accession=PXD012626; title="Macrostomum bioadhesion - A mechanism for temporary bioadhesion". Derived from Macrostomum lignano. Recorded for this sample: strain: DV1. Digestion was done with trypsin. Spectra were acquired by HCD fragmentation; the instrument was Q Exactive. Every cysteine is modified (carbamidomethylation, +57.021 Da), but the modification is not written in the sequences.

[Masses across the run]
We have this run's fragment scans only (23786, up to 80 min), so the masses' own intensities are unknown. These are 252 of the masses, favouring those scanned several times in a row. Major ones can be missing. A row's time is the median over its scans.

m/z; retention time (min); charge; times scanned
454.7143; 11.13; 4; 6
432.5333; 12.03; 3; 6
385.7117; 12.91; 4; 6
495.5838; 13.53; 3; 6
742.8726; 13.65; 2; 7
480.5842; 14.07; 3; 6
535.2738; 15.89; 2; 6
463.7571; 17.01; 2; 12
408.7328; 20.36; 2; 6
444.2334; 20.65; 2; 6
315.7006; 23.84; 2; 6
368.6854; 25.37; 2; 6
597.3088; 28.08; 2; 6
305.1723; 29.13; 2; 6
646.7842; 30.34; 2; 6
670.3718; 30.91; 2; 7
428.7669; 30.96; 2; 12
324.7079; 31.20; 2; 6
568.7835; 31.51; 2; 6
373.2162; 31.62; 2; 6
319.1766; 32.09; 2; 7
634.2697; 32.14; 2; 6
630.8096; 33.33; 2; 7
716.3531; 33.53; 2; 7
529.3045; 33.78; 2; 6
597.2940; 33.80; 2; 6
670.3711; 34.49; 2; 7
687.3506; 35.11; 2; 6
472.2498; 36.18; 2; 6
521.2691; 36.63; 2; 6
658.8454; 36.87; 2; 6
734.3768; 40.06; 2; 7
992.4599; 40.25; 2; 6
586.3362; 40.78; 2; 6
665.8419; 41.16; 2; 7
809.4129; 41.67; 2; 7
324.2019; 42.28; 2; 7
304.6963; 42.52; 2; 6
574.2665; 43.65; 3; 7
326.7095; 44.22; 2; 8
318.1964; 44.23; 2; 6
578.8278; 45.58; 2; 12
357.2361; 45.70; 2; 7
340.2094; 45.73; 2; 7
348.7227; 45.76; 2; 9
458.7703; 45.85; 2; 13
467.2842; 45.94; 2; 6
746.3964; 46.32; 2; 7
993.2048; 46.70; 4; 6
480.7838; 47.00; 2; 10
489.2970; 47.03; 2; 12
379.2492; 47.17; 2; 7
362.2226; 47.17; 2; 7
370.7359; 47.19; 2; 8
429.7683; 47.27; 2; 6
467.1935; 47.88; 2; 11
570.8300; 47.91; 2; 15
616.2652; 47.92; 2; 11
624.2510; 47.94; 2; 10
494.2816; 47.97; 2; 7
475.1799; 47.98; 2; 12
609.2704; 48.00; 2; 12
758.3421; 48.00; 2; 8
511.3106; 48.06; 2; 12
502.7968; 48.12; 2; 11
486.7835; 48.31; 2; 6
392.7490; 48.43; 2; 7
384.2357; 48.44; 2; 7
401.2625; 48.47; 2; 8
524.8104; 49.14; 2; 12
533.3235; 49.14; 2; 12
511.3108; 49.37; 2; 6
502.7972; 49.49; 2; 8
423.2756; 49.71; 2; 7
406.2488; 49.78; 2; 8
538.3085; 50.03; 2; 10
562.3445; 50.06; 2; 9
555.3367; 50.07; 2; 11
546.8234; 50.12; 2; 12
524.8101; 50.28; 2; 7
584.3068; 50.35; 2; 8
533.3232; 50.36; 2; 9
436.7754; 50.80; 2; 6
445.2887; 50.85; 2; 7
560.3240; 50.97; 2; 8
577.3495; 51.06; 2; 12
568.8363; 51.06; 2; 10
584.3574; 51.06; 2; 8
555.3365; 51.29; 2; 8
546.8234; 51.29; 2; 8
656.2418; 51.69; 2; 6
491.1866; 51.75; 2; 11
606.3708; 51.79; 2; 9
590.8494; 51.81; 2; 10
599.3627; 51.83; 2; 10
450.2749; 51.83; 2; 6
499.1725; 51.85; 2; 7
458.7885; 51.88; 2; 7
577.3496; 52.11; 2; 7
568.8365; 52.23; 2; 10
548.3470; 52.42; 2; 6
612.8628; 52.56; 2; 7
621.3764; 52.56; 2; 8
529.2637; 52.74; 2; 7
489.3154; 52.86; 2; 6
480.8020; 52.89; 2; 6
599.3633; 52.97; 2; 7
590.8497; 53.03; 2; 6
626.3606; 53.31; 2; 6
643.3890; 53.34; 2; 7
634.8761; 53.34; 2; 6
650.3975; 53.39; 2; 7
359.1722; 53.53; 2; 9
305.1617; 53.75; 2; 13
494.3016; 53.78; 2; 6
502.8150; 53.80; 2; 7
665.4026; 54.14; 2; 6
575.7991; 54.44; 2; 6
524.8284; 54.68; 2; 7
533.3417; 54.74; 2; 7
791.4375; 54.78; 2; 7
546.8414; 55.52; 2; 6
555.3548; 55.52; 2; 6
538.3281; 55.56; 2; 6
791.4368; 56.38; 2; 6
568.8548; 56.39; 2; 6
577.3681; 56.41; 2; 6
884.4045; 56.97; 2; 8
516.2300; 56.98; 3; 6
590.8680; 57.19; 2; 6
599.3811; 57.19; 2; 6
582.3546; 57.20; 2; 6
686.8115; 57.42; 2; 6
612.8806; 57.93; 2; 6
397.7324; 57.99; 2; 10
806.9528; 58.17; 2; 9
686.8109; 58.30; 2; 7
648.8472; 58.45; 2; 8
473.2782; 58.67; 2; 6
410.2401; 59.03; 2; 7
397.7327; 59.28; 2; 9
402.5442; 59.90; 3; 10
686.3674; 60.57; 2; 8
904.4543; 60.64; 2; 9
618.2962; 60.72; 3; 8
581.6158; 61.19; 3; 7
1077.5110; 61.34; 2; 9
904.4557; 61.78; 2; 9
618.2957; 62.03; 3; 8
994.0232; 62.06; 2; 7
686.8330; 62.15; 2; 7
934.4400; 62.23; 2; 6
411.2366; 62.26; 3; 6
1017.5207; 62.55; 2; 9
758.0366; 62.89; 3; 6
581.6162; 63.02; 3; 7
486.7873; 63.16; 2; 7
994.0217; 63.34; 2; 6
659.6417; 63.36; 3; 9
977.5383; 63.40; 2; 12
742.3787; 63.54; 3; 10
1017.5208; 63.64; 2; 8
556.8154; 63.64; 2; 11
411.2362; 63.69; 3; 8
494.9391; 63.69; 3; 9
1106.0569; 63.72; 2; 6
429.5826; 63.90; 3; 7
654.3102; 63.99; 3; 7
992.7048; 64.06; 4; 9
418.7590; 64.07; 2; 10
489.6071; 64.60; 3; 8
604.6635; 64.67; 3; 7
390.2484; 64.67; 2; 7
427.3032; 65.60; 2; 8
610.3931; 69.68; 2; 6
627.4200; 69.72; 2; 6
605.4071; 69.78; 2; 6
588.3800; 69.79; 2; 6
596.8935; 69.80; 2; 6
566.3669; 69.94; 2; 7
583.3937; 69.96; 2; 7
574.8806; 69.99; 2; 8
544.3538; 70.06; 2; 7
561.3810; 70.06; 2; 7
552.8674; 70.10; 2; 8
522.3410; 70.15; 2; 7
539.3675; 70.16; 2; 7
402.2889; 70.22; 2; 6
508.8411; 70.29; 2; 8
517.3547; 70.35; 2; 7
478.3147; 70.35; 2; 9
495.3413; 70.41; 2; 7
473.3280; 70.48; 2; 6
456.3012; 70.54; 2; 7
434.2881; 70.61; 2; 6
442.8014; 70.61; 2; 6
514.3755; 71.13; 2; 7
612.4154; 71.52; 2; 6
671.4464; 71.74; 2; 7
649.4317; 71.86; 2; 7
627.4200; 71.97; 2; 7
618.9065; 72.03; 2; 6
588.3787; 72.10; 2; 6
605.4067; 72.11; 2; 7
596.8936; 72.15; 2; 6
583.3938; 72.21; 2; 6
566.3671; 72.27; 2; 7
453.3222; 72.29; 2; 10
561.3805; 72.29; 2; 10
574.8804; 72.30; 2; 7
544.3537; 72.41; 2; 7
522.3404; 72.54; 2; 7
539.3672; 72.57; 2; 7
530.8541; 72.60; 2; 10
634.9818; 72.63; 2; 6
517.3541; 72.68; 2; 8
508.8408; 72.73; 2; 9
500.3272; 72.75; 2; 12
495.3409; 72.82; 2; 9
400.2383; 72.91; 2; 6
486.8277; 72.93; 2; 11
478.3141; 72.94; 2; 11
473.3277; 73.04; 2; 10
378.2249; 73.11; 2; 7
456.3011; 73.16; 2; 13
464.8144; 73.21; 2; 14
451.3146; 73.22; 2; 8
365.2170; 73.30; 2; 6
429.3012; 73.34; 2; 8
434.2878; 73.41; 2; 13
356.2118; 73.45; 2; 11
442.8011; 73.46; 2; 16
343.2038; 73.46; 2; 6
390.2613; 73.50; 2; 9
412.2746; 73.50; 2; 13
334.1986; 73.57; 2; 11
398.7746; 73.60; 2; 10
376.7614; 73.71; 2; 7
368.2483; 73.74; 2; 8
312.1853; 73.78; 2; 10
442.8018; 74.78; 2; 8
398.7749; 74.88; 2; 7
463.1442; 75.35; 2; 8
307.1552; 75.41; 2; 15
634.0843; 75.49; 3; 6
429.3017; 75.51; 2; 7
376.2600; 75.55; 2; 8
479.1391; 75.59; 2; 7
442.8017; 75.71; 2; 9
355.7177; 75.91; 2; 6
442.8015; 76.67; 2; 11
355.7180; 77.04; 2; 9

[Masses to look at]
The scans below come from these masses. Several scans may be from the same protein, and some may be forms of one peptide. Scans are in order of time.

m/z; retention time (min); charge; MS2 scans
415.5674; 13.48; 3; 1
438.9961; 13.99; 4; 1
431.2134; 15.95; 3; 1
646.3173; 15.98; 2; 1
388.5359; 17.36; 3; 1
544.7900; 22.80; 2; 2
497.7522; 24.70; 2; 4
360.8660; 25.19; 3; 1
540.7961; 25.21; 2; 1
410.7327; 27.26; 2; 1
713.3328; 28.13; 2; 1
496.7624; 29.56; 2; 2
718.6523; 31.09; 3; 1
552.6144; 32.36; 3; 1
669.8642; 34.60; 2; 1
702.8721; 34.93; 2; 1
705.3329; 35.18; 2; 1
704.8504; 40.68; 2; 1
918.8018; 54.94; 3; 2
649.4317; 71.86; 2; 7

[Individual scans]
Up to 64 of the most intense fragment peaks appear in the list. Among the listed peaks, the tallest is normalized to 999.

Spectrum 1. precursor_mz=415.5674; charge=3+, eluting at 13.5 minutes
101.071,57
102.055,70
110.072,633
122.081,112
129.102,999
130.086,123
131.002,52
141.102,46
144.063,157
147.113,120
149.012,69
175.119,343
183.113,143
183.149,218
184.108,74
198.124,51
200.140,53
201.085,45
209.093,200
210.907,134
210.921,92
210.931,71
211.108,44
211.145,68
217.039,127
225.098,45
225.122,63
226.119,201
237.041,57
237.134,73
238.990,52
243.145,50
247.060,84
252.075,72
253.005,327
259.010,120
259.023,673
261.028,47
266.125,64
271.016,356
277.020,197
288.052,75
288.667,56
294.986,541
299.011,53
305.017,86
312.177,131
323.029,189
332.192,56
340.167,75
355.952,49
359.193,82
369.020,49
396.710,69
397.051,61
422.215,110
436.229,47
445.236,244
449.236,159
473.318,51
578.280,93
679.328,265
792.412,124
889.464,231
Leading candidate: LNKPLTEHHR
Reliability: secure, 99%
Alternatives: none found
Source protein: Calponin-homology (CH) domain-containing protein (BOX15_Mlig020762g1, A0A267E6P5)
Fragment ions:
101.071,57 none
102.055,70 imm E
110.072,633 imm H
122.081,112 none
129.102,999 none
130.086,123 none
131.002,52 none
141.102,46 none
144.063,157 none
147.113,120 none
149.012,69 none
175.119,343 y(1)
183.113,143 none
183.149,218 none
184.108,74 none
198.124,51 none
200.140,53 a(2)
201.085,45 none
209.093,200 none
210.907,134 none
210.921,92 none
210.931,71 none
211.108,44 b(2)-NH3
211.145,68 none
217.039,127 none
225.098,45 none
225.122,63 y(3)^2
226.119,201 none
237.041,57 none
237.134,73 none
238.990,52 none
243.145,50 none
247.060,84 none
252.075,72 none
253.005,327 none
259.010,120 none
259.023,673 none
261.028,47 none
266.125,64 none
271.016,356 none
277.020,197 none
288.052,75 none
288.667,56 none
294.986,541 none
299.011,53 none
305.017,86 none
312.177,131 y(2)
323.029,189 none
332.192,56 none
340.167,75 y(5)^2
355.952,49 none
359.193,82 none
369.020,49 none
396.710,69 y(6)^2
397.051,61 none
422.215,110 none
436.229,47 y(7)-H2O^2
445.236,244 y(7)^2
449.236,159 y(3)
473.318,51 none
578.280,93 y(4)
679.328,265 y(5)
792.412,124 y(6)
889.464,231 y(7)

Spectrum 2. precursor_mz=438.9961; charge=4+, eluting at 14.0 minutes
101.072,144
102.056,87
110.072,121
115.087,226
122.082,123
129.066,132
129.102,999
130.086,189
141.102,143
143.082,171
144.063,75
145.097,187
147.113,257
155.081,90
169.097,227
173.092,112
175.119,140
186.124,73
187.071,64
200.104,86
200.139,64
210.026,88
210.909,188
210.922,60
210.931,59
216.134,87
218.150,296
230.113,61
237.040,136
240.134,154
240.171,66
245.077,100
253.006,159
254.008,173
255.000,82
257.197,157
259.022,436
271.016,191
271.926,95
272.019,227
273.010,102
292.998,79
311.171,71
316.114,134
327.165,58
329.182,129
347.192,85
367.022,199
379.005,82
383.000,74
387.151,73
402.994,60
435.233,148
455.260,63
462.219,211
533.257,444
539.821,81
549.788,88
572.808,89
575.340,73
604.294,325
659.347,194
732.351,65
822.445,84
Leading candidate: KKPAASKPAAAGAAADEAK
Reliability: secure, 99%
Alternatives: none found
Source protein: DUF726 domain-containing protein (BOX15_Mlig032375g1, A0A267E9Q7)
Fragment ions:
101.072,144 none
102.056,87 imm E
110.072,121 none
115.087,226 none
122.082,123 none
129.066,132 none
129.102,999 b(2)^2
130.086,189 y(1)-NH3
141.102,143 none
143.082,171 none
144.063,75 none
145.097,187 none
147.113,257 y(1)
155.081,90 none
169.097,227 none
173.092,112 none
175.119,140 none
186.124,73 none
187.071,64 none
200.104,86 AAG internal
200.139,64 y(2)-H2O
210.026,88 none
210.909,188 none
210.922,60 none
210.931,59 none
216.134,87 none
218.150,296 y(2)
230.113,61 AAS internal
237.040,136 none
240.134,154 PAA internal
240.171,66 b(2)-NH3
245.077,100 none
253.006,159 none
254.008,173 none
255.000,82 none
257.197,157 b(2)
259.022,436 none
271.016,191 none
271.926,95 none
272.019,227 none
273.010,102 none
292.998,79 none
311.171,71 PAAA internal
316.114,134 ADE internal
327.165,58 PAAS internal
329.182,129 y(3)-H2O
347.192,85 y(3)
367.022,199 none
379.005,82 none
383.000,74 none
387.151,73 AADE internal
402.994,60 none
435.233,148 none
455.260,63 PAASK internal
462.219,211 y(4)
533.257,444 y(5)
539.821,81 b(12)^2
549.788,88 none
572.808,89 none
575.340,73 b(13)^2
604.294,325 y(6)
659.347,194 none
732.351,65 y(8)
822.445,84 none

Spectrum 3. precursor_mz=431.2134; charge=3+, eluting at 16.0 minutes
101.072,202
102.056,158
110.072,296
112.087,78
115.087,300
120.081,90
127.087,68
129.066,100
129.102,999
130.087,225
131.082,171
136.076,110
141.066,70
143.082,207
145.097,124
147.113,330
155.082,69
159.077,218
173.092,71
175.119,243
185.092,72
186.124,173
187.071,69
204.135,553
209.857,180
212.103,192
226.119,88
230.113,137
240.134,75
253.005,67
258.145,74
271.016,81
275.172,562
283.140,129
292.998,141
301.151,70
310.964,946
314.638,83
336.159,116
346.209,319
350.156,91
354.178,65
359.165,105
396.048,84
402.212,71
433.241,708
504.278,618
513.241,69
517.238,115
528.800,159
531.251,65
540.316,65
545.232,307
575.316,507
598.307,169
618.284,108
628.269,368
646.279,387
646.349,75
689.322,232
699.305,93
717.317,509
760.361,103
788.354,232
Leading candidate: DSRGETAAASAAGK
Reliability: secure, 99%
Alternatives: none found
Source protein: Histone deacetylase (A0A1I8IDR1)
Fragment ions:
101.072,202 AG-CO internal
102.056,158 imm E
110.072,296 none
112.087,78 imm R-NH3
115.087,300 AA-CO internal
120.081,90 none
127.087,68 none
129.066,100 AG internal
129.102,999 y(1)-H2O
130.087,225 y(1)-NH3
131.082,171 AS-CO internal
136.076,110 none
141.066,70 AS-H2O internal
143.082,207 AA internal
145.097,124 TA-CO internal
147.113,330 y(1)
155.082,69 TA-H2O internal
159.077,218 AS internal
173.092,71 TA internal
175.119,243 none
185.092,72 none
186.124,173 y(2)-H2O
187.071,69 GE internal
204.135,553 y(2)
209.857,180 none
212.103,192 AAS-H2O internal
226.119,88 none
230.113,137 AAS internal
240.134,75 none
253.005,67 none
258.145,74 y(3)-NH3
271.016,81 none
275.172,562 y(3)
283.140,129 none
292.998,141 none
301.151,70 AAAS internal
310.964,946 none
314.638,83 b(6)-H2O^2
336.159,116 none
346.209,319 y(4)
350.156,91 b(7)-H2O^2
354.178,65 none
359.165,105 b(3)
396.048,84 none
402.212,71 none
433.241,708 y(5)
504.278,618 y(6)
513.241,69 none
517.238,115 a(5)
528.800,159 none
531.251,65 none
540.316,65 none
545.232,307 b(5)
575.316,507 y(7)
598.307,169 none
618.284,108 a(6)
628.269,368 b(6)-H2O
646.279,387 b(6)
646.349,75 y(8)
689.322,232 a(7)
699.305,93 b(7)-H2O
717.317,509 b(7)
760.361,103 a(8)
788.354,232 b(8)

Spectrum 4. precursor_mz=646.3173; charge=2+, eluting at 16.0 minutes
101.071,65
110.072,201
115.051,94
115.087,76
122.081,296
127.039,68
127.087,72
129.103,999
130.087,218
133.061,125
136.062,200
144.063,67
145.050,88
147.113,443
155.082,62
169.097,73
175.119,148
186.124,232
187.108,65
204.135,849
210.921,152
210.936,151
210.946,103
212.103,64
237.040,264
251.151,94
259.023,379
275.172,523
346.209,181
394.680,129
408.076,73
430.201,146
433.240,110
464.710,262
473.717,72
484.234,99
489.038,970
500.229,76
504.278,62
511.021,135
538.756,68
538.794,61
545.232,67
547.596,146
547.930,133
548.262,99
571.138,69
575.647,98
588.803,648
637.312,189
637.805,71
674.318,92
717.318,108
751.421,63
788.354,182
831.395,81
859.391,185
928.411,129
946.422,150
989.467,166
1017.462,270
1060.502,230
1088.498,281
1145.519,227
Same neutral mass as scan 3, at another charge and at about the same time. Recurring here: that scan's b(7), b(8), y(1), y(2), y(3), y(4), y(5) and y(6).
Leading candidate: DSRGETAAASAAGK
Reliability: secure, 99%
Alternatives: none found
Source protein: Histone deacetylase (A0A1I8IDR1)
Fragment ions:
101.071,65 none
110.072,201 none
115.051,94 none
115.087,76 none
122.081,296 none
127.039,68 none
127.087,72 none
129.103,999 y(1)-H2O
130.087,218 y(1)-NH3
133.061,125 none
136.062,200 none
144.063,67 none
145.050,88 none
147.113,443 y(1)
155.082,62 none
169.097,73 none
175.119,148 none
186.124,232 y(2)-H2O
187.108,65 y(2)-NH3
204.135,849 y(2)
210.921,152 none
210.936,151 none
210.946,103 none
212.103,64 none
237.040,264 none
251.151,94 none
259.023,379 none
275.172,523 y(3)
346.209,181 y(4)
394.680,129 b(8)^2
408.076,73 none
430.201,146 b(9)^2
433.240,110 y(5)
464.710,262 b(10)-H2O^2
473.717,72 b(10)^2
484.234,99 none
489.038,970 none
500.229,76 b(11)-H2O^2
504.278,62 y(6)
511.021,135 none
538.756,68 none
538.794,61 none
545.232,67 b(5)
547.596,146 none
547.930,133 none
548.262,99 none
571.138,69 none
575.647,98 none
588.803,648 y(13)^2
637.312,189 parent-H2O^2
637.805,71 parent-NH3^2
674.318,92 none
717.318,108 b(7)
751.421,63 none
788.354,182 b(8)
831.395,81 a(9)
859.391,185 b(9)
928.411,129 b(10)-H2O
946.422,150 b(10)
989.467,166 a(11)
1017.462,270 b(11)
1060.502,230 a(12)
1088.498,281 b(12)
1145.519,227 b(13)

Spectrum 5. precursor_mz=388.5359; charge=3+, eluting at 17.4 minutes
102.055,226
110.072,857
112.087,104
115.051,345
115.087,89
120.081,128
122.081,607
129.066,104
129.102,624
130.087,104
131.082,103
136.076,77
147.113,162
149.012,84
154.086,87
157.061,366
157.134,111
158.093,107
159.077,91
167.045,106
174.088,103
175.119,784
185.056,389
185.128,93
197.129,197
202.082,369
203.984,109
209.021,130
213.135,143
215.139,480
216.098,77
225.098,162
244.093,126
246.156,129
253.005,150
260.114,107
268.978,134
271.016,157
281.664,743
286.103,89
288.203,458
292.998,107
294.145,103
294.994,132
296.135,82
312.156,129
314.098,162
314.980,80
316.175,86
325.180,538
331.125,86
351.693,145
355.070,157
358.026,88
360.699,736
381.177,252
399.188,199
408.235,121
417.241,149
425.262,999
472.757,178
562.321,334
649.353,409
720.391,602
Leading candidate: SNEIASHHIR
Reliability: secure, 99%
Alternatives: none found
Source protein: E2 ubiquitin-conjugating enzyme (BOX15_Mlig019900g1, A0A267DXQ9)
Fragment ions:
102.055,226 imm E
110.072,857 imm H
112.087,104 imm R-NH3
115.051,345 none
115.087,89 none
120.081,128 none
122.081,607 none
129.066,104 none
129.102,624 none
130.087,104 none
131.082,103 AS-CO internal
136.076,77 none
147.113,162 none
149.012,84 none
154.086,87 none
157.061,366 none
157.134,111 IA-CO internal
158.093,107 y(1)-NH3
159.077,91 AS internal
167.045,106 none
174.088,103 a(2)
175.119,784 y(1)
185.056,389 b(2)-NH3
185.128,93 IA internal
197.129,197 none
202.082,369 b(2)
203.984,109 none
209.021,130 none
213.135,143 y(3)^2
215.139,480 none
216.098,77 NE-CO internal
225.098,162 SH internal
244.093,126 NE internal
246.156,129 none
253.005,150 none
260.114,107 none
268.978,134 none
271.016,157 none
281.664,743 y(4)^2
286.103,89 none
288.203,458 y(2)
292.998,107 none
294.145,103 none
294.994,132 none
296.135,82 ASH internal
312.156,129 none
314.098,162 b(3)-NH3
314.980,80 none
316.175,86 y(5)-H2O^2
325.180,538 y(5)^2
331.125,86 b(3)
351.693,145 y(6)-H2O^2
355.070,157 none
358.026,88 none
360.699,736 y(6)^2
381.177,252 none
399.188,199 none
408.235,121 y(3)-NH3
417.241,149 y(7)^2
425.262,999 y(3)
472.757,178 y(8)-H2O^2
562.321,334 y(4)
649.353,409 y(5)
720.391,602 y(6)

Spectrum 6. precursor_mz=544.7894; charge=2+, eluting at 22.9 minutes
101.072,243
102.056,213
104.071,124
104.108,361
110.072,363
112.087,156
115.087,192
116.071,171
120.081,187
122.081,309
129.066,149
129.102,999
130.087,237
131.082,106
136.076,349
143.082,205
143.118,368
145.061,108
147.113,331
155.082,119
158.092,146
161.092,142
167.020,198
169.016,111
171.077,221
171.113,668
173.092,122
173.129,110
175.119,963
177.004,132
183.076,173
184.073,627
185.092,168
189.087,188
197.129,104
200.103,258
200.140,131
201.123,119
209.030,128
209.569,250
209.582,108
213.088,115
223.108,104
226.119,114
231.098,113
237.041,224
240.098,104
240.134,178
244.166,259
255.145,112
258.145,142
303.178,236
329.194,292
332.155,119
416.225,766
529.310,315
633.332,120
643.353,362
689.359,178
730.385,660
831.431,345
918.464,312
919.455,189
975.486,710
Leading candidate: LGSTSNISGPR
Reliability: secure, 99%
Alternatives: none found
Source protein: Uncharacterized protein (BOX15_Mlig016132g1, A0A267DFM6)
Fragment ions:
101.072,243 none
102.056,213 none
104.071,124 none
104.108,361 none
110.072,363 none
112.087,156 imm R-NH3
115.087,192 none
116.071,171 none
120.081,187 none
122.081,309 none
129.066,149 none
129.102,999 none
130.087,237 none
131.082,106 none
136.076,349 none
143.082,205 none
143.118,368 a(2)
145.061,108 none
147.113,331 none
155.082,119 none
158.092,146 y(1)-NH3
161.092,142 none
167.020,198 none
169.016,111 none
171.077,221 none
171.113,668 b(2)
173.092,122 none
173.129,110 none
175.119,963 y(1)
177.004,132 none
183.076,173 none
184.073,627 none
185.092,168 none
189.087,188 none
197.129,104 none
200.103,258 none
200.140,131 none
201.123,119 none
209.030,128 none
209.569,250 none
209.582,108 none
213.088,115 none
223.108,104 none
226.119,114 none
231.098,113 none
237.041,224 none
240.098,104 none
240.134,178 b(3)-H2O
244.166,259 none
255.145,112 y(2)-NH3
258.145,142 b(3)
303.178,236 none
329.194,292 y(3)
332.155,119 none
416.225,766 y(4)
529.310,315 y(5)
633.332,120 none
643.353,362 y(6)
689.359,178 none
730.385,660 y(7)
831.431,345 y(8)
918.464,312 y(9)
919.455,189 none
975.486,710 y(10)

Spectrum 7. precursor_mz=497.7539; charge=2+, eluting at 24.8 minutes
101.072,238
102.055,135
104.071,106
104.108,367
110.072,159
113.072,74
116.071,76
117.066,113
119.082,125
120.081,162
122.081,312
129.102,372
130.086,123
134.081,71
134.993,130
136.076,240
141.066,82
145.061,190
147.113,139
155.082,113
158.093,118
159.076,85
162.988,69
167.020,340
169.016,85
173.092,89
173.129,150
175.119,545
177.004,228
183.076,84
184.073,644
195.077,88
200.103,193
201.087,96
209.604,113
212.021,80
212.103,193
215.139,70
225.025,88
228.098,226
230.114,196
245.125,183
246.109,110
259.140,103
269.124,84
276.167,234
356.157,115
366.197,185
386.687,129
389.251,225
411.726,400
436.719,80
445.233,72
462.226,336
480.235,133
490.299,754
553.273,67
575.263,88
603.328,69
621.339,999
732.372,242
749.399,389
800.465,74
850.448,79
Leading candidate: SGTQMTLTR
Reliability: secure, 99%
Alternatives: none found
Source protein: Complement component 1 Q subcomponent-binding protein, mitochondrial (BOX15_Mlig022540g8, A0A267DJJ8)
Fragment ions:
101.072,238 imm Q
102.055,135 none
104.071,106 none
104.108,367 none
110.072,159 none
113.072,74 none
116.071,76 none
117.066,113 a(2)
119.082,125 none
120.081,162 none
122.081,312 none
129.102,372 none
130.086,123 none
134.081,71 none
134.993,130 none
136.076,240 none
141.066,82 none
145.061,190 b(2)
147.113,139 none
155.082,113 none
158.093,118 y(1)-NH3
159.076,85 none
162.988,69 none
167.020,340 none
169.016,85 none
173.092,89 none
173.129,150 none
175.119,545 y(1)
177.004,228 none
183.076,84 none
184.073,644 none
195.077,88 none
200.103,193 none
201.087,96 none
209.604,113 none
212.021,80 none
212.103,193 none
215.139,70 none
225.025,88 none
228.098,226 b(3)-H2O
230.114,196 none
245.125,183 none
246.109,110 b(3)
259.140,103 y(2)-NH3
269.124,84 none
276.167,234 y(2)
356.157,115 b(4)-H2O
366.197,185 y(6)-H2O^2
386.687,129 none
389.251,225 y(3)
411.726,400 none
436.719,80 none
445.233,72 y(8)-H2O^2
462.226,336 none
480.235,133 none
490.299,754 y(4)
553.273,67 none
575.263,88 none
603.328,69 y(5)-H2O
621.339,999 y(5)
732.372,242 y(6)-NH3
749.399,389 y(6)
800.465,74 none
850.448,79 y(7)

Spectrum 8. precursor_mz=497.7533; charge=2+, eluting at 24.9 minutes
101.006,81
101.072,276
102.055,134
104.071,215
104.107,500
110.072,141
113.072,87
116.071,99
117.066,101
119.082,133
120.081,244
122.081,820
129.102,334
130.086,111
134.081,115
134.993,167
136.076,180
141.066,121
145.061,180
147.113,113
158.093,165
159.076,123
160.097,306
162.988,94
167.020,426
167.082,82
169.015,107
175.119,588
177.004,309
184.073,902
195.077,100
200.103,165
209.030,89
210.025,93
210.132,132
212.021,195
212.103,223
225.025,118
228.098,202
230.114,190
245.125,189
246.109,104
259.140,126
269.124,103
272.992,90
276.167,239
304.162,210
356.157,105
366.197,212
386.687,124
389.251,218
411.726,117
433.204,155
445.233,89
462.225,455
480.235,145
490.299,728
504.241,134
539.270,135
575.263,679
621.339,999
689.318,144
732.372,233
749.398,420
Same precursor as scan 7 and at about the same time. The peaks in common include scan 7's b(2), b(3), y(1), y(2), y(3), y(4), y(5) and y(6).
Leading candidate: SGTQMTLTR
Reliability: secure, 99%
Alternatives: none found
Source protein: Complement component 1 Q subcomponent-binding protein, mitochondrial (BOX15_Mlig022540g8, A0A267DJJ8)
Fragment ions:
101.006,81 none
101.072,276 imm Q
102.055,134 none
104.071,215 none
104.107,500 none
110.072,141 none
113.072,87 none
116.071,99 none
117.066,101 a(2)
119.082,133 none
120.081,244 none
122.081,820 none
129.102,334 none
130.086,111 none
134.081,115 none
134.993,167 none
136.076,180 none
141.066,121 none
145.061,180 b(2)
147.113,113 none
158.093,165 y(1)-NH3
159.076,123 none
160.097,306 none
162.988,94 none
167.020,426 none
167.082,82 none
169.015,107 none
175.119,588 y(1)
177.004,309 none
184.073,902 none
195.077,100 none
200.103,165 none
209.030,89 none
210.025,93 none
210.132,132 none
212.021,195 none
212.103,223 none
225.025,118 none
228.098,202 b(3)-H2O
230.114,190 none
245.125,189 none
246.109,104 b(3)
259.140,126 y(2)-NH3
269.124,103 none
272.992,90 none
276.167,239 y(2)
304.162,210 none
356.157,105 b(4)-H2O
366.197,212 y(6)-H2O^2
386.687,124 none
389.251,218 y(3)
411.726,117 none
433.204,155 none
445.233,89 y(8)-H2O^2
462.225,455 none
480.235,145 none
490.299,728 y(4)
504.241,134 none
539.270,135 none
575.263,679 none
621.339,999 y(5)
689.318,144 none
732.372,233 y(6)-NH3
749.398,420 y(6)

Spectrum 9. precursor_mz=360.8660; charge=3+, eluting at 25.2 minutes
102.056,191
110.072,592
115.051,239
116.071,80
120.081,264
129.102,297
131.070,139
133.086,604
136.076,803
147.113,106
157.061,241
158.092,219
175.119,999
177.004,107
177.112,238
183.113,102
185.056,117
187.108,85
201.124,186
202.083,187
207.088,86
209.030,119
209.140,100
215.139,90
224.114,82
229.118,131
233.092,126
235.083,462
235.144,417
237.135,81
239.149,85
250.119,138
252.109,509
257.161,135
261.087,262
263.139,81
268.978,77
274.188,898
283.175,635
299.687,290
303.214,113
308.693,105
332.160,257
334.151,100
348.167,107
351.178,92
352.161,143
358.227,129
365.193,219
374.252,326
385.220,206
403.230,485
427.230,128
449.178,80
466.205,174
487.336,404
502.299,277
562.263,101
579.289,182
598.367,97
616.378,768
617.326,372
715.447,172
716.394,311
Leading candidate: LNHVDVEVR
Reliability: secure, 99%
Alternatives: none found
Source protein: DUF2382 domain-containing protein (A0A1I8GRP6)
Fragment ions:
102.056,191 imm E
110.072,592 imm H
115.051,239 none
116.071,80 none
120.081,264 none
129.102,297 none
131.070,139 none
133.086,604 none
136.076,803 none
147.113,106 none
157.061,241 none
158.092,219 y(1)-NH3
175.119,999 y(1)
177.004,107 none
177.112,238 none
183.113,102 none
185.056,117 none
187.108,85 none
201.124,186 none
202.083,187 none
207.088,86 none
209.030,119 none
209.140,100 none
215.139,90 none
224.114,82 none
229.118,131 none
233.092,126 none
235.083,462 none
235.144,417 none
237.135,81 none
239.149,85 none
250.119,138 none
252.109,509 none
257.161,135 y(2)-NH3
261.087,262 none
263.139,81 none
268.978,77 none
274.188,898 y(2)
283.175,635 none
299.687,290 none
303.214,113 none
308.693,105 none
332.160,257 none
334.151,100 none
348.167,107 b(3)-NH3
351.178,92 NHV internal
352.161,143 HVD internal
358.227,129 none
365.193,219 b(3)
374.252,326 none
385.220,206 y(3)-H2O
403.230,485 y(3)
427.230,128 y(7)^2
449.178,80 none
466.205,174 NHVD internal
487.336,404 none
502.299,277 y(4)
562.263,101 b(5)-NH3
579.289,182 b(5)
598.367,97 none
616.378,768 none
617.326,372 y(5)
715.447,172 none
716.394,311 y(6)

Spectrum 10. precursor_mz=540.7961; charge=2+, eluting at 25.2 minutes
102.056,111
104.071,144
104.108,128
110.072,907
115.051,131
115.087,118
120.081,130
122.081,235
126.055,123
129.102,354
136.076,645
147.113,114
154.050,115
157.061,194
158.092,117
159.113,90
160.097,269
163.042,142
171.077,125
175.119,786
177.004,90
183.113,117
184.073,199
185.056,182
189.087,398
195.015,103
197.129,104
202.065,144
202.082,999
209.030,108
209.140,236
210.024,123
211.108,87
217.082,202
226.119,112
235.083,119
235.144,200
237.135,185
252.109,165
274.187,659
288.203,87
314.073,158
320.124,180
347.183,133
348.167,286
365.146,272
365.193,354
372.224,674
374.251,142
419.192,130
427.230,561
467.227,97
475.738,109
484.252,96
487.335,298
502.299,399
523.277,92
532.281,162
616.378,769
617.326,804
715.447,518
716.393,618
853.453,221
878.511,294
The same neutral mass as scan 9, at another charge and at about the same time. Recurring here: scan 9's b(3), y(1), y(2), y(4), y(5), y(6) and y(7)^2.
Leading candidate: LNHVDVEVR
Reliability: secure, 99%
Alternatives: none found
Source protein: DUF2382 domain-containing protein (A0A1I8GRP6)
Fragment ions:
102.056,111 imm E
104.071,144 none
104.108,128 none
110.072,907 imm H
115.051,131 none
115.087,118 none
120.081,130 none
122.081,235 none
126.055,123 none
129.102,354 none
136.076,645 none
147.113,114 none
154.050,115 none
157.061,194 none
158.092,117 y(1)-NH3
159.113,90 none
160.097,269 none
163.042,142 none
171.077,125 none
175.119,786 y(1)
177.004,90 none
183.113,117 none
184.073,199 none
185.056,182 none
189.087,398 none
195.015,103 none
197.129,104 none
202.065,144 none
202.082,999 none
209.030,108 none
209.140,236 none
210.024,123 none
211.108,87 b(2)-NH3
217.082,202 none
226.119,112 none
235.083,119 none
235.144,200 none
237.135,185 none
252.109,165 none
274.187,659 y(2)
288.203,87 none
314.073,158 none
320.124,180 none
347.183,133 b(3)-H2O
348.167,286 b(3)-NH3
365.146,272 none
365.193,354 b(3)
372.224,674 none
374.251,142 none
419.192,130 none
427.230,561 y(7)^2
467.227,97 none
475.738,109 y(8)-NH3^2
484.252,96 y(8)^2
487.335,298 none
502.299,399 y(4)
523.277,92 none
532.281,162 parent-NH3^2
616.378,769 none
617.326,804 y(5)
715.447,518 none
716.393,618 y(6)
853.453,221 y(7)
878.511,294 none

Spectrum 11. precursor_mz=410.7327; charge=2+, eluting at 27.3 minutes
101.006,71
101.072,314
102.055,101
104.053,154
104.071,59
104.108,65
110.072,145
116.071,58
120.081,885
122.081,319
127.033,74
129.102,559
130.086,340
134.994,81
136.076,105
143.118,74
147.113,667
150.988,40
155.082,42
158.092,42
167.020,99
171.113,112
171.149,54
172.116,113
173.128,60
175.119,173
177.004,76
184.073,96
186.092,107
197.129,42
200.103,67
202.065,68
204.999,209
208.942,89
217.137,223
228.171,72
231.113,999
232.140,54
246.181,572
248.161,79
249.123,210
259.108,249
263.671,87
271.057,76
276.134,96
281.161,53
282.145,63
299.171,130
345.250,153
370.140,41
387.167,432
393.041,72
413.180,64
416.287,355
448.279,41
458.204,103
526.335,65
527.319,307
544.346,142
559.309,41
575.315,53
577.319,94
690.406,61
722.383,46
Leading candidate: EFQAVVK
Reliability: probable, 90%
Alternatives: none found
Fragment ions:
101.006,71 none
101.072,314 imm Q
102.055,101 a(1)
104.053,154 none
104.071,59 none
104.108,65 none
110.072,145 none
116.071,58 none
120.081,885 imm F
122.081,319 none
127.033,74 none
129.102,559 y(1)-H2O
130.086,340 y(1)-NH3
134.994,81 none
136.076,105 none
143.118,74 AV-CO internal
147.113,667 y(1)
150.988,40 none
155.082,42 none
158.092,42 none
167.020,99 none
171.113,112 AV internal
171.149,54 none
172.116,113 none
173.128,60 none
175.119,173 none
177.004,76 none
184.073,96 none
186.092,107 none
197.129,42 none
200.103,67 QA internal
202.065,68 none
204.999,209 none
208.942,89 none
217.137,223 none
228.171,72 y(2)-H2O
231.113,999 none
232.140,54 none
246.181,572 y(2)
248.161,79 none
249.123,210 a(2)
259.108,249 b(2)-H2O
263.671,87 none
271.057,76 none
276.134,96 FQ internal
281.161,53 none
282.145,63 none
299.171,130 QAV internal
345.250,153 y(3)
370.140,41 none
387.167,432 b(3)-H2O
393.041,72 none
413.180,64 none
416.287,355 y(4)
448.279,41 none
458.204,103 b(4)-H2O
526.335,65 none
527.319,307 y(5)-NH3
544.346,142 y(5)
559.309,41 none
575.315,53 none
577.319,94 none
690.406,61 none
722.383,46 none

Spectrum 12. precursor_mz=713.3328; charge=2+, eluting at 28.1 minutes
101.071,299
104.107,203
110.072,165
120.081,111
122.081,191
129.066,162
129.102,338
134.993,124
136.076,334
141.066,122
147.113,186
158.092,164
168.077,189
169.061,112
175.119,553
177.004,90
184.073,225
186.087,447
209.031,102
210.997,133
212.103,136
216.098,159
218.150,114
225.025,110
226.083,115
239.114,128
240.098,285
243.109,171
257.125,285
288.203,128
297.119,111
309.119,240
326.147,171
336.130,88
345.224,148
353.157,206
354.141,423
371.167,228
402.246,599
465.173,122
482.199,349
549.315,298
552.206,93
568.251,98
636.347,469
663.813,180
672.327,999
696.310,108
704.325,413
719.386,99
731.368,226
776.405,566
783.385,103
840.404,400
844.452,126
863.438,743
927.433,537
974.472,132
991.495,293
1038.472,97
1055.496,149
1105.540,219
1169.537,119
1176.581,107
Leading candidate: QGANQSGM(+15.99)SFGGIR
Reliability: secure, 99%
Alternatives: none found
Source protein: Calponin (BOX15_Mlig024485g1, A0A267EGI1)
Fragment ions:
101.071,299 a(1)
104.107,203 none
110.072,165 none
120.081,111 imm F
122.081,191 none
129.066,162 GA internal
129.102,338 none
134.993,124 none
136.076,334 none
141.066,122 none
147.113,186 none
158.092,164 a(2)
168.077,189 b(2)-H2O
169.061,112 b(2)-NH3
175.119,553 y(1)
177.004,90 none
184.073,225 none
186.087,447 b(2)
209.031,102 none
210.997,133 none
212.103,136 none
216.098,159 QS internal
218.150,114 none
225.025,110 none
226.083,115 none
239.114,128 b(3)-H2O
240.098,285 b(3)-NH3
243.109,171 NQ internal
257.125,285 b(3)
288.203,128 y(2)
297.119,111 none
309.119,240 none
326.147,171 none
336.130,88 none
345.224,148 y(3)
353.157,206 b(4)-H2O
354.141,423 b(4)-NH3
371.167,228 b(4)
402.246,599 y(4)
465.173,122 none
482.199,349 b(5)-NH3
549.315,298 y(5)
552.206,93 none
568.251,98 b(6)-H2O
636.347,469 y(6)
663.813,180 none
672.327,999 none
696.310,108 none
704.325,413 parent-H2O^2
719.386,99 y(7)-CH4SO
731.368,226 none
776.405,566 y(8)-CH4SO
783.385,103 y(7)
840.404,400 y(8)
844.452,126 none
863.438,743 y(9)-CH4SO
927.433,537 y(9)
974.472,132 none
991.495,293 y(10)-CH4SO
1038.472,97 y(10)-NH3
1055.496,149 y(10)
1105.540,219 y(11)-CH4SO
1169.537,119 y(11)
1176.581,107 y(12)-CH4SO

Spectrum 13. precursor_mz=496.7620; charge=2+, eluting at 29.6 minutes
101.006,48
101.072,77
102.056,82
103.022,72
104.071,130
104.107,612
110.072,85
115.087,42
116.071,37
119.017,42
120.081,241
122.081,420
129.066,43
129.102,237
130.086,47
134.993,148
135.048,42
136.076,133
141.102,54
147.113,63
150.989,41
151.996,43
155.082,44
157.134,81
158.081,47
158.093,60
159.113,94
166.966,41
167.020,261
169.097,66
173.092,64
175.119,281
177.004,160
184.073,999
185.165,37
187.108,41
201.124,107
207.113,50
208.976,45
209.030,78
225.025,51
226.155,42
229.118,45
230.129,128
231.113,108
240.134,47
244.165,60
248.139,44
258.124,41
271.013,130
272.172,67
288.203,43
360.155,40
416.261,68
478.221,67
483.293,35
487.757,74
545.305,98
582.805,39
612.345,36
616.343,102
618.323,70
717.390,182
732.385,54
Leading candidate: QFTAEQLR
Reliability: secure, 99%
Alternatives: none found
Source protein: Calponin (BOX15_Mlig024485g1, A0A267EGI1)
Fragment ions:
101.006,48 none
101.072,77 a(1)
102.056,82 imm E
103.022,72 none
104.071,130 none
104.107,612 none
110.072,85 none
115.087,42 none
116.071,37 none
119.017,42 none
120.081,241 imm F
122.081,420 none
129.066,43 none
129.102,237 none
130.086,47 none
134.993,148 none
135.048,42 none
136.076,133 none
141.102,54 none
147.113,63 none
150.989,41 none
151.996,43 none
155.082,44 none
157.134,81 none
158.081,47 none
158.093,60 y(1)-NH3
159.113,94 none
166.966,41 none
167.020,261 none
169.097,66 none
173.092,64 none
175.119,281 y(1)
177.004,160 none
184.073,999 none
185.165,37 none
187.108,41 none
201.124,107 none
207.113,50 none
208.976,45 none
209.030,78 none
225.025,51 none
226.155,42 none
229.118,45 none
230.129,128 none
231.113,108 none
240.134,47 none
244.165,60 none
248.139,44 a(2)
258.124,41 b(2)-H2O
271.013,130 none
272.172,67 none
288.203,43 y(2)
360.155,40 b(3)-NH3
416.261,68 y(3)
478.221,67 none
483.293,35 none
487.757,74 parent-H2O^2
545.305,98 y(4)
582.805,39 none
612.345,36 none
616.343,102 y(5)
618.323,70 none
717.390,182 y(6)
732.385,54 none

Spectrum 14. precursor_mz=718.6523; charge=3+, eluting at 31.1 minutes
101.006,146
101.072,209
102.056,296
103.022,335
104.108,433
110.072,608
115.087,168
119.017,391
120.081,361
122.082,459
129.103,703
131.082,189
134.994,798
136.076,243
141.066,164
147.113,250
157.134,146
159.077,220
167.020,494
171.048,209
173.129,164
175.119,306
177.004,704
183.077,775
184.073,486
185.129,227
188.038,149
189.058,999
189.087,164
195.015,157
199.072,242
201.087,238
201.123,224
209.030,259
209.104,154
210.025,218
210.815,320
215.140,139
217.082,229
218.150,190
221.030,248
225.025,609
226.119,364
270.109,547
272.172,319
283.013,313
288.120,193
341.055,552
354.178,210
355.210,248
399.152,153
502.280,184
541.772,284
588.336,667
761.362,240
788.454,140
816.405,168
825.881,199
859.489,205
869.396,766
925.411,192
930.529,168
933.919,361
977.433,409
Leading candidate: (+42.01)-SASESESRFEGEGQEFHAK
Reliability: secure, 99%
Alternatives: none found
Source protein: PID domain-containing protein (BOX15_Mlig017678g1, A0A267FHQ9)
Fragment ions:
101.006,146 none
101.072,209 imm Q
102.056,296 a(1)
103.022,335 none
104.108,433 none
110.072,608 imm H
115.087,168 none
119.017,391 none
120.081,361 imm F
122.082,459 none
129.103,703 y(1)-H2O
131.082,189 none
134.994,798 none
136.076,243 none
141.066,164 none
147.113,250 y(1)
157.134,146 none
159.077,220 none
167.020,494 none
171.048,209 none
173.129,164 none
175.119,306 none
177.004,704 none
183.077,775 b(2)-H2O
184.073,486 none
185.129,227 none
188.038,149 none
189.058,999 none
189.087,164 none
195.015,157 none
199.072,242 none
201.087,238 b(2)
201.123,224 y(2)-NH3
209.030,259 none
209.104,154 none
210.025,218 none
210.815,320 none
215.140,139 none
217.082,229 none
218.150,190 y(2)
221.030,248 none
225.025,609 none
226.119,364 none
270.109,547 b(3)-H2O
272.172,319 none
283.013,313 none
288.120,193 b(3)
341.055,552 none
354.178,210 none
355.210,248 y(3)
399.152,153 b(4)-H2O
502.280,184 y(4)
541.772,284 none
588.336,667 none
761.362,240 y(13)^2
788.454,140 none
816.405,168 y(7)
825.881,199 y(14)^2
859.489,205 none
869.396,766 y(15)^2
925.411,192 y(16)-NH3^2
930.529,168 none
933.919,361 y(16)^2
977.433,409 y(17)^2

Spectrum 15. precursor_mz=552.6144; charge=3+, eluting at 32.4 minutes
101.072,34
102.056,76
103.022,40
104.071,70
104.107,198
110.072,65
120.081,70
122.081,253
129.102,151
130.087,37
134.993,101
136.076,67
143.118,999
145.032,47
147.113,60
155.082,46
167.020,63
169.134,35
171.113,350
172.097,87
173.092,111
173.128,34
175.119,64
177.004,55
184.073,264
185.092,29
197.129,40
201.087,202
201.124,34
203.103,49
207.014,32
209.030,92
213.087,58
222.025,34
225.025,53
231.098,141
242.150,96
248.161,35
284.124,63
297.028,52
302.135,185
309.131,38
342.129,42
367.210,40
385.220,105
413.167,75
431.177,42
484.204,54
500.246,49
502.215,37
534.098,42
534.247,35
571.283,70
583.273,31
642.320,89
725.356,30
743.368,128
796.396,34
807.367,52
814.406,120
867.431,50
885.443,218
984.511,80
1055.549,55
Leading candidate: GIAETEAVAATAADHTK
Reliability: secure, 99%
Alternatives: none found
Source protein: Calponin-homology (CH) domain-containing protein (BOX15_Mlig020762g1, A0A267E6P5)
Fragment ions:
101.072,34 none
102.056,76 imm E
103.022,40 none
104.071,70 none
104.107,198 none
110.072,65 imm H
120.081,70 none
122.081,253 none
129.102,151 y(1)-H2O
130.087,37 y(1)-NH3
134.993,101 none
136.076,67 none
143.118,999 a(2)
145.032,47 none
147.113,60 y(1)
155.082,46 AT-H2O internal
167.020,63 none
169.134,35 none
171.113,350 b(2)
172.097,87 none
173.092,111 AT internal
173.128,34 none
175.119,64 none
177.004,55 none
184.073,264 none
185.092,29 none
197.129,40 none
201.087,202 AE internal
201.124,34 none
203.103,49 ET-CO internal
207.014,32 none
209.030,92 none
213.087,58 ET-H2O internal
222.025,34 none
225.025,53 none
231.098,141 ET internal
242.150,96 b(3)
248.161,35 y(2)
284.124,63 AET-H2O internal
297.028,52 none
302.135,185 AET internal
309.131,38 none
342.129,42 none
367.210,40 y(3)-H2O
385.220,105 y(3)
413.167,75 none
431.177,42 AETE internal
484.204,54 none
500.246,49 y(4)
502.215,37 none
534.098,42 none
534.247,35 none
571.283,70 y(5)
583.273,31 b(6)-H2O
642.320,89 y(6)
725.356,30 y(7)-H2O
743.368,128 y(7)
796.396,34 y(8)-H2O
807.367,52 none
814.406,120 y(8)
867.431,50 y(9)-H2O
885.443,218 y(9)
984.511,80 y(10)
1055.549,55 y(11)

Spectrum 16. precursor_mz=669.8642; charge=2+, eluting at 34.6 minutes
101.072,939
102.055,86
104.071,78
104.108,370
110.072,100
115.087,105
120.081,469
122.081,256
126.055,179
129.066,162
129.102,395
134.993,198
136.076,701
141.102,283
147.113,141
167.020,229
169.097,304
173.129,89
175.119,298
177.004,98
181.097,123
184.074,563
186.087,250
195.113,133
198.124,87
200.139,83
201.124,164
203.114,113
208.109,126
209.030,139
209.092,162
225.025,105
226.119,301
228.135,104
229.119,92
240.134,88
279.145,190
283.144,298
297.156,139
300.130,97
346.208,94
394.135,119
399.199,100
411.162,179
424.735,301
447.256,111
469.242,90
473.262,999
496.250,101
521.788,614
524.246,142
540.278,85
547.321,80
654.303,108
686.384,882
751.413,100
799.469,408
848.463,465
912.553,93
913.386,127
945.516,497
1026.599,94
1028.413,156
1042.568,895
Leading candidate: APQPPPGFTVTAR
Reliability: secure, 99%
Alternatives: none found
Source protein: Complement component 1 Q subcomponent-binding protein, mitochondrial (BOX15_Mlig022540g8, A0A267DJJ8)
Fragment ions:
101.072,939 imm Q
102.055,86 none
104.071,78 none
104.108,370 none
110.072,100 none
115.087,105 none
120.081,469 imm F
122.081,256 none
126.055,179 none
129.066,162 none
129.102,395 none
134.993,198 none
136.076,701 none
141.102,283 a(2)
147.113,141 none
167.020,229 none
169.097,304 b(2)
173.129,89 none
175.119,298 y(1)
177.004,98 none
181.097,123 none
184.074,563 none
186.087,250 none
195.113,133 none
198.124,87 none
200.139,83 none
201.124,164 none
203.114,113 none
208.109,126 none
209.030,139 none
209.092,162 none
225.025,105 none
226.119,301 none
228.135,104 none
229.119,92 none
240.134,88 none
279.145,190 b(3)-H2O
283.144,298 none
297.156,139 b(3)
300.130,97 none
346.208,94 none
394.135,119 none
399.199,100 none
411.162,179 none
424.735,301 y(8)^2
447.256,111 none
469.242,90 none
473.262,999 y(9)^2
496.250,101 none
521.788,614 y(10)^2
524.246,142 none
540.278,85 none
547.321,80 y(5)
654.303,108 none
686.384,882 none
751.413,100 y(7)
799.469,408 none
848.463,465 y(8)
912.553,93 none
913.386,127 none
945.516,497 y(9)
1026.599,94 none
1028.413,156 none
1042.568,895 y(10)
Another precursor seems to contribute: GAGQNIIPAATGAAK [z=2] - 129.066: b(2), 147.113: y(1), 186.087: b(3), 346.208: y(4), 447.256: y(5), 686.384: y(8), 799.469: y(9), 912.553: y(10), 1026.599: y(11)

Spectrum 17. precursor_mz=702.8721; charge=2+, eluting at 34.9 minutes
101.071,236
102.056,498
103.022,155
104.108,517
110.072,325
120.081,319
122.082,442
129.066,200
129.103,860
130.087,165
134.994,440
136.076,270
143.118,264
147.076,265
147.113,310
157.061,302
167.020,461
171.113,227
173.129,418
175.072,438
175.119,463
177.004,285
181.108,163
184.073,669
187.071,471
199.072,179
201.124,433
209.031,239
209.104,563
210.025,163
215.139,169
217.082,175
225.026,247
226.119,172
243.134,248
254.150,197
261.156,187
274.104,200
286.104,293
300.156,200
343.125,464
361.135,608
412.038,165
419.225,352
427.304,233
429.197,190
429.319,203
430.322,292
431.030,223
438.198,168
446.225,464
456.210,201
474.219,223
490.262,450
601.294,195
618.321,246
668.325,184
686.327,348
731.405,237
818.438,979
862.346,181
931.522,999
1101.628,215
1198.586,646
Leading candidate: SSEGIISLQAGTNK
Reliability: secure, 99%
Alternatives: none found
Source protein: Calponin (BOX15_Mlig024485g1, A0A267EGI1)
Fragment ions:
101.071,236 imm Q
102.056,498 imm E
103.022,155 none
104.108,517 none
110.072,325 none
120.081,319 none
122.082,442 none
129.066,200 none
129.103,860 y(1)-H2O
130.087,165 y(1)-NH3
134.994,440 none
136.076,270 none
143.118,264 none
147.076,265 a(2)
147.113,310 y(1)
157.061,302 b(2)-H2O
167.020,461 none
171.113,227 none
173.129,418 none
175.072,438 b(2)
175.119,463 none
177.004,285 none
181.108,163 none
184.073,669 none
187.071,471 none
199.072,179 none
201.124,433 none
209.031,239 none
209.104,563 none
210.025,163 none
215.139,169 none
217.082,175 none
225.026,247 none
226.119,172 none
243.134,248 none
254.150,197 none
261.156,187 y(2)
274.104,200 SEG internal
286.104,293 b(3)-H2O
300.156,200 EGI internal
343.125,464 b(4)-H2O
361.135,608 b(4)
412.038,165 none
419.225,352 y(4)
427.304,233 none
429.197,190 none
429.319,203 none
430.322,292 none
431.030,223 none
438.198,168 none
446.225,464 a(5)
456.210,201 b(5)-H2O
474.219,223 b(5)
490.262,450 y(5)
601.294,195 y(6)-NH3
618.321,246 y(6)
668.325,184 none
686.327,348 none
731.405,237 y(7)
818.438,979 y(8)
862.346,181 none
931.522,999 y(9)
1101.628,215 y(11)
1198.586,646 none

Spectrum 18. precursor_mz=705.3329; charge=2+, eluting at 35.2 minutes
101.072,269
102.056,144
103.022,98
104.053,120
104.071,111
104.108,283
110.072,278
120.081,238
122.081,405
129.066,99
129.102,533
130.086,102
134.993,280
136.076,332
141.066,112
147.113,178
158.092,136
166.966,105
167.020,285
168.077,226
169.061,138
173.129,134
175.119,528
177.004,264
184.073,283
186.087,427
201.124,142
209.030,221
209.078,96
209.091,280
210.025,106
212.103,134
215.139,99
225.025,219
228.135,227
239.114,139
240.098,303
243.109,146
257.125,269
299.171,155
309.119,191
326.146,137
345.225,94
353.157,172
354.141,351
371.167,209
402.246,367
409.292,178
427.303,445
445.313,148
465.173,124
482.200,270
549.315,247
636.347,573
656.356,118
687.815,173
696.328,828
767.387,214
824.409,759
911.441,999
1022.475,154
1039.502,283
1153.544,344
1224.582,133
Relative to scan 12, this peptide measures about 16.00 Da lighter. Recurring here: scan 12's b(2), b(3), b(4), y(1), y(3), y(4), y(5) and y(6). Moved by the same mass: scan 12's y(7) to 767.387, y(8) to 824.409, y(9) to 911.441, y(10) to 1039.502, y(11) to 1153.544.
Leading candidate: QGANQSGMSFGGIR
Reliability: secure, 99%
Alternatives: none found
Source protein: Calponin (BOX15_Mlig024485g1, A0A267EGI1)
Fragment ions:
101.072,269 a(1)
102.056,144 none
103.022,98 none
104.053,120 imm M
104.071,111 none
104.108,283 none
110.072,278 none
120.081,238 imm F
122.081,405 none
129.066,99 GA internal
129.102,533 none
130.086,102 none
134.993,280 none
136.076,332 none
141.066,112 none
147.113,178 none
158.092,136 a(2)
166.966,105 none
167.020,285 none
168.077,226 b(2)-H2O
169.061,138 b(2)-NH3
173.129,134 none
175.119,528 y(1)
177.004,264 none
184.073,283 none
186.087,427 b(2)
201.124,142 none
209.030,221 none
209.078,96 none
209.091,280 none
210.025,106 none
212.103,134 none
215.139,99 none
225.025,219 none
228.135,227 GGI internal
239.114,139 b(3)-H2O
240.098,303 b(3)-NH3
243.109,146 NQ internal
257.125,269 b(3)
299.171,155 none
309.119,191 none
326.146,137 none
345.225,94 y(3)
353.157,172 b(4)-H2O
354.141,351 b(4)-NH3
371.167,209 b(4)
402.246,367 y(4)
409.292,178 none
427.303,445 none
445.313,148 none
465.173,124 none
482.200,270 b(5)-NH3
549.315,247 y(5)
636.347,573 y(6)
656.356,118 none
687.815,173 none
696.328,828 parent-H2O^2
767.387,214 y(7)
824.409,759 y(8)
911.441,999 y(9)
1022.475,154 y(10)-NH3
1039.502,283 y(10)
1153.544,344 y(11)
1224.582,133 y(12)

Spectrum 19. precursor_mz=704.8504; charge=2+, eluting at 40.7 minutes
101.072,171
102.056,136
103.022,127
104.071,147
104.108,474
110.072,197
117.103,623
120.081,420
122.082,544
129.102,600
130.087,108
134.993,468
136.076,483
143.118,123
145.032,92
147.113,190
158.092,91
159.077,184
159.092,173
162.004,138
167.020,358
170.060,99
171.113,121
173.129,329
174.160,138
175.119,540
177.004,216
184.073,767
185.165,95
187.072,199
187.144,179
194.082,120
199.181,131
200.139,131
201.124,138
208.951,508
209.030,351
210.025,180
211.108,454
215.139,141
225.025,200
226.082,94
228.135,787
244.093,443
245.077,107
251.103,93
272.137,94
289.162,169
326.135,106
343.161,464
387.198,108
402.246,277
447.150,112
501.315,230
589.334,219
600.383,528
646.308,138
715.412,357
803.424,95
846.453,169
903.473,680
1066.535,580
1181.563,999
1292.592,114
Leading candidate: VQDYGMDVVINR
Reliability: secure, 99%
Alternatives: none found
Source protein: Calponin (BOX15_Mlig024485g1, A0A267EGI1)
Fragment ions:
101.072,171 imm Q
102.056,136 none
103.022,127 none
104.071,147 none
104.108,474 none
110.072,197 none
117.103,623 none
120.081,420 none
122.082,544 none
129.102,600 none
130.087,108 none
134.993,468 none
136.076,483 imm Y
143.118,123 none
145.032,92 none
147.113,190 none
158.092,91 y(1)-NH3
159.077,184 none
159.092,173 none
162.004,138 none
167.020,358 none
170.060,99 none
171.113,121 none
173.129,329 none
174.160,138 none
175.119,540 y(1)
177.004,216 none
184.073,767 none
185.165,95 none
187.072,199 none
187.144,179 none
194.082,120 none
199.181,131 none
200.139,131 a(2)
201.124,138 none
208.951,508 none
209.030,351 none
210.025,180 none
211.108,454 b(2)-NH3
215.139,141 none
225.025,200 none
226.082,94 none
228.135,787 b(2)
244.093,443 QD internal
245.077,107 none
251.103,93 none
272.137,94 y(2)-NH3
289.162,169 y(2)
326.135,106 b(3)-NH3
343.161,464 b(3)
387.198,108 none
402.246,277 y(3)
447.150,112 none
501.315,230 y(4)
589.334,219 none
600.383,528 y(5)
646.308,138 y(11)-H2O^2
715.412,357 y(6)
803.424,95 none
846.453,169 y(7)
903.473,680 y(8)
1066.535,580 y(9)
1181.563,999 y(10)
1292.592,114 y(11)-NH3

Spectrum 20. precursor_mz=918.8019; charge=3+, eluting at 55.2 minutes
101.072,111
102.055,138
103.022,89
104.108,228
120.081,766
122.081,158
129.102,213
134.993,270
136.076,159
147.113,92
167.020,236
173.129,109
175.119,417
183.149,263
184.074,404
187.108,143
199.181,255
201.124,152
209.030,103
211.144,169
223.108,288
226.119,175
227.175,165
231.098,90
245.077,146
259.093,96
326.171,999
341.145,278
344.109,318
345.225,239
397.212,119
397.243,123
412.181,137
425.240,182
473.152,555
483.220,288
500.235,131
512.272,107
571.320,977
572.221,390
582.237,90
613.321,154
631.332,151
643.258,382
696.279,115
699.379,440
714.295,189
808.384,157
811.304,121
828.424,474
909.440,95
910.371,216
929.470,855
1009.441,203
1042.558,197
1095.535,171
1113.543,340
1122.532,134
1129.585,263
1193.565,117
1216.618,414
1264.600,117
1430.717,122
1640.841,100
Leading candidate: no peptide assigned
Seems to contain ions of: LLSSETPQDAAPIDVSSLTEQPEGIR [z=3] - 175.119: y(1), 227.175: b(2), 345.225: y(3), 571.320: y(5), 631.332: b(6), 699.379: y(6), 828.424: y(7), 929.470: y(8), 1042.558: y(9), 1113.543: b(11), 1129.585: y(10), 1216.618: y(11), 1430.717: y(13), 1640.841: y(15)

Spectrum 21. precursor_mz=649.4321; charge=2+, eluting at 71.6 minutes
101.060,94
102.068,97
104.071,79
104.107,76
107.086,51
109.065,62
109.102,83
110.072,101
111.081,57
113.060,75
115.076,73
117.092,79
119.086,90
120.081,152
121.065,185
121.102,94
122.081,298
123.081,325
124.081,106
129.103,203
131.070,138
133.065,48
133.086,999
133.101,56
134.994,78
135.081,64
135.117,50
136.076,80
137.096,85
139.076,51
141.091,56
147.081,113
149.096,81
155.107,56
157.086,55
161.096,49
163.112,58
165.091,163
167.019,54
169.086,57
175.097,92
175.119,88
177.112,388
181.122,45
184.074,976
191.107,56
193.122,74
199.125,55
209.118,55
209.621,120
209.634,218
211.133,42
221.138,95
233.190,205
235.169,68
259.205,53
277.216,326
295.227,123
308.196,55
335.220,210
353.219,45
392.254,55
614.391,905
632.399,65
Leading candidate: no reliable match

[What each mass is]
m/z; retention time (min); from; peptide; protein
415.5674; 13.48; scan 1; LNKPLTEHHR; Calponin-homology (CH) domain-containing protein (A0A267E6P5)
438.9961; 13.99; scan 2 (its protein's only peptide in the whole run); KKPAASKPAAAGAAADEAK; DUF726 domain-containing protein (A0A267E9Q7) (rests on one peptide)
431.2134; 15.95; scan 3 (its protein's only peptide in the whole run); DSRGETAAASAAGK; Histone deacetylase (A0A1I8IDR1) (rests on one peptide)
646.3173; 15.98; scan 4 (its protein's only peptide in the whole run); DSRGETAAASAAGK; Histone deacetylase (A0A1I8IDR1) (rests on one peptide)
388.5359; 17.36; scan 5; SNEIASHHIR; E2 ubiquitin-conjugating enzyme (A0A267DXQ9)
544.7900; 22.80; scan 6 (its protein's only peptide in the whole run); LGSTSNISGPR; Uncharacterized protein (A0A267DFM6) (rests on one peptide)
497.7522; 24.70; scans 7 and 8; SGTQMTLTR; Complement component 1 Q subcomponent-binding protein, mitochondrial (A0A267DJJ8)
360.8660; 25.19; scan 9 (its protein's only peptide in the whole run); LNHVDVEVR; DUF2382 domain-containing protein (A0A1I8GRP6) (rests on one peptide)
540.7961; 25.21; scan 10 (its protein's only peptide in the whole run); LNHVDVEVR; DUF2382 domain-containing protein (A0A1I8GRP6) (rests on one peptide)
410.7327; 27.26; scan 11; EFQAVVK; -
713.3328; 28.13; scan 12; QGANQSGM(+15.99)SFGGIR; Calponin (A0A267EGI1)
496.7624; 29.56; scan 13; QFTAEQLR; Calponin (A0A267EGI1)
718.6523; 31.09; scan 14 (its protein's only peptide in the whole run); (+42.01)-SASESESRFEGEGQEFHAK; PID domain-containing protein (A0A267FHQ9) (rests on one peptide)
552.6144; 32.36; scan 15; GIAETEAVAATAADHTK; Calponin-homology (CH) domain-containing protein (A0A267E6P5)
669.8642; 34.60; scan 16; APQPPPGFTVTAR; Complement component 1 Q subcomponent-binding protein, mitochondrial (A0A267DJJ8)
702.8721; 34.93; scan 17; SSEGIISLQAGTNK; Calponin (A0A267EGI1)
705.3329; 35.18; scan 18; QGANQSGMSFGGIR; Calponin (A0A267EGI1)
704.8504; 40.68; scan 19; VQDYGMDVVINR; Calponin (A0A267EGI1)
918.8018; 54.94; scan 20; unassigned; -
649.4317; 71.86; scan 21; likely an ethoxylated polymer, one of a series with steps of C2H4O; -

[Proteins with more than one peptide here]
- Scans 1 and 15: 2 peptides of Calponin-homology (CH) domain-containing protein (BOX15_Mlig020762g1, A0A267E6P5). These scans cover residues 81-90 and 1011-1027 of its 1342 residues.
- Scans 7, 8 and 16: 2 peptides of Complement component 1 Q subcomponent-binding protein, mitochondrial (BOX15_Mlig022540g8, A0A267DJJ8). These scans cover residues 98-119 of its 291 residues.
- Scans 12, 13, 17, 18 and 19: 4 peptides of Calponin (BOX15_Mlig024485g1, A0A267EGI1). These scans cover residues 5-16, 164-185 and 304-317 of its 364 residues.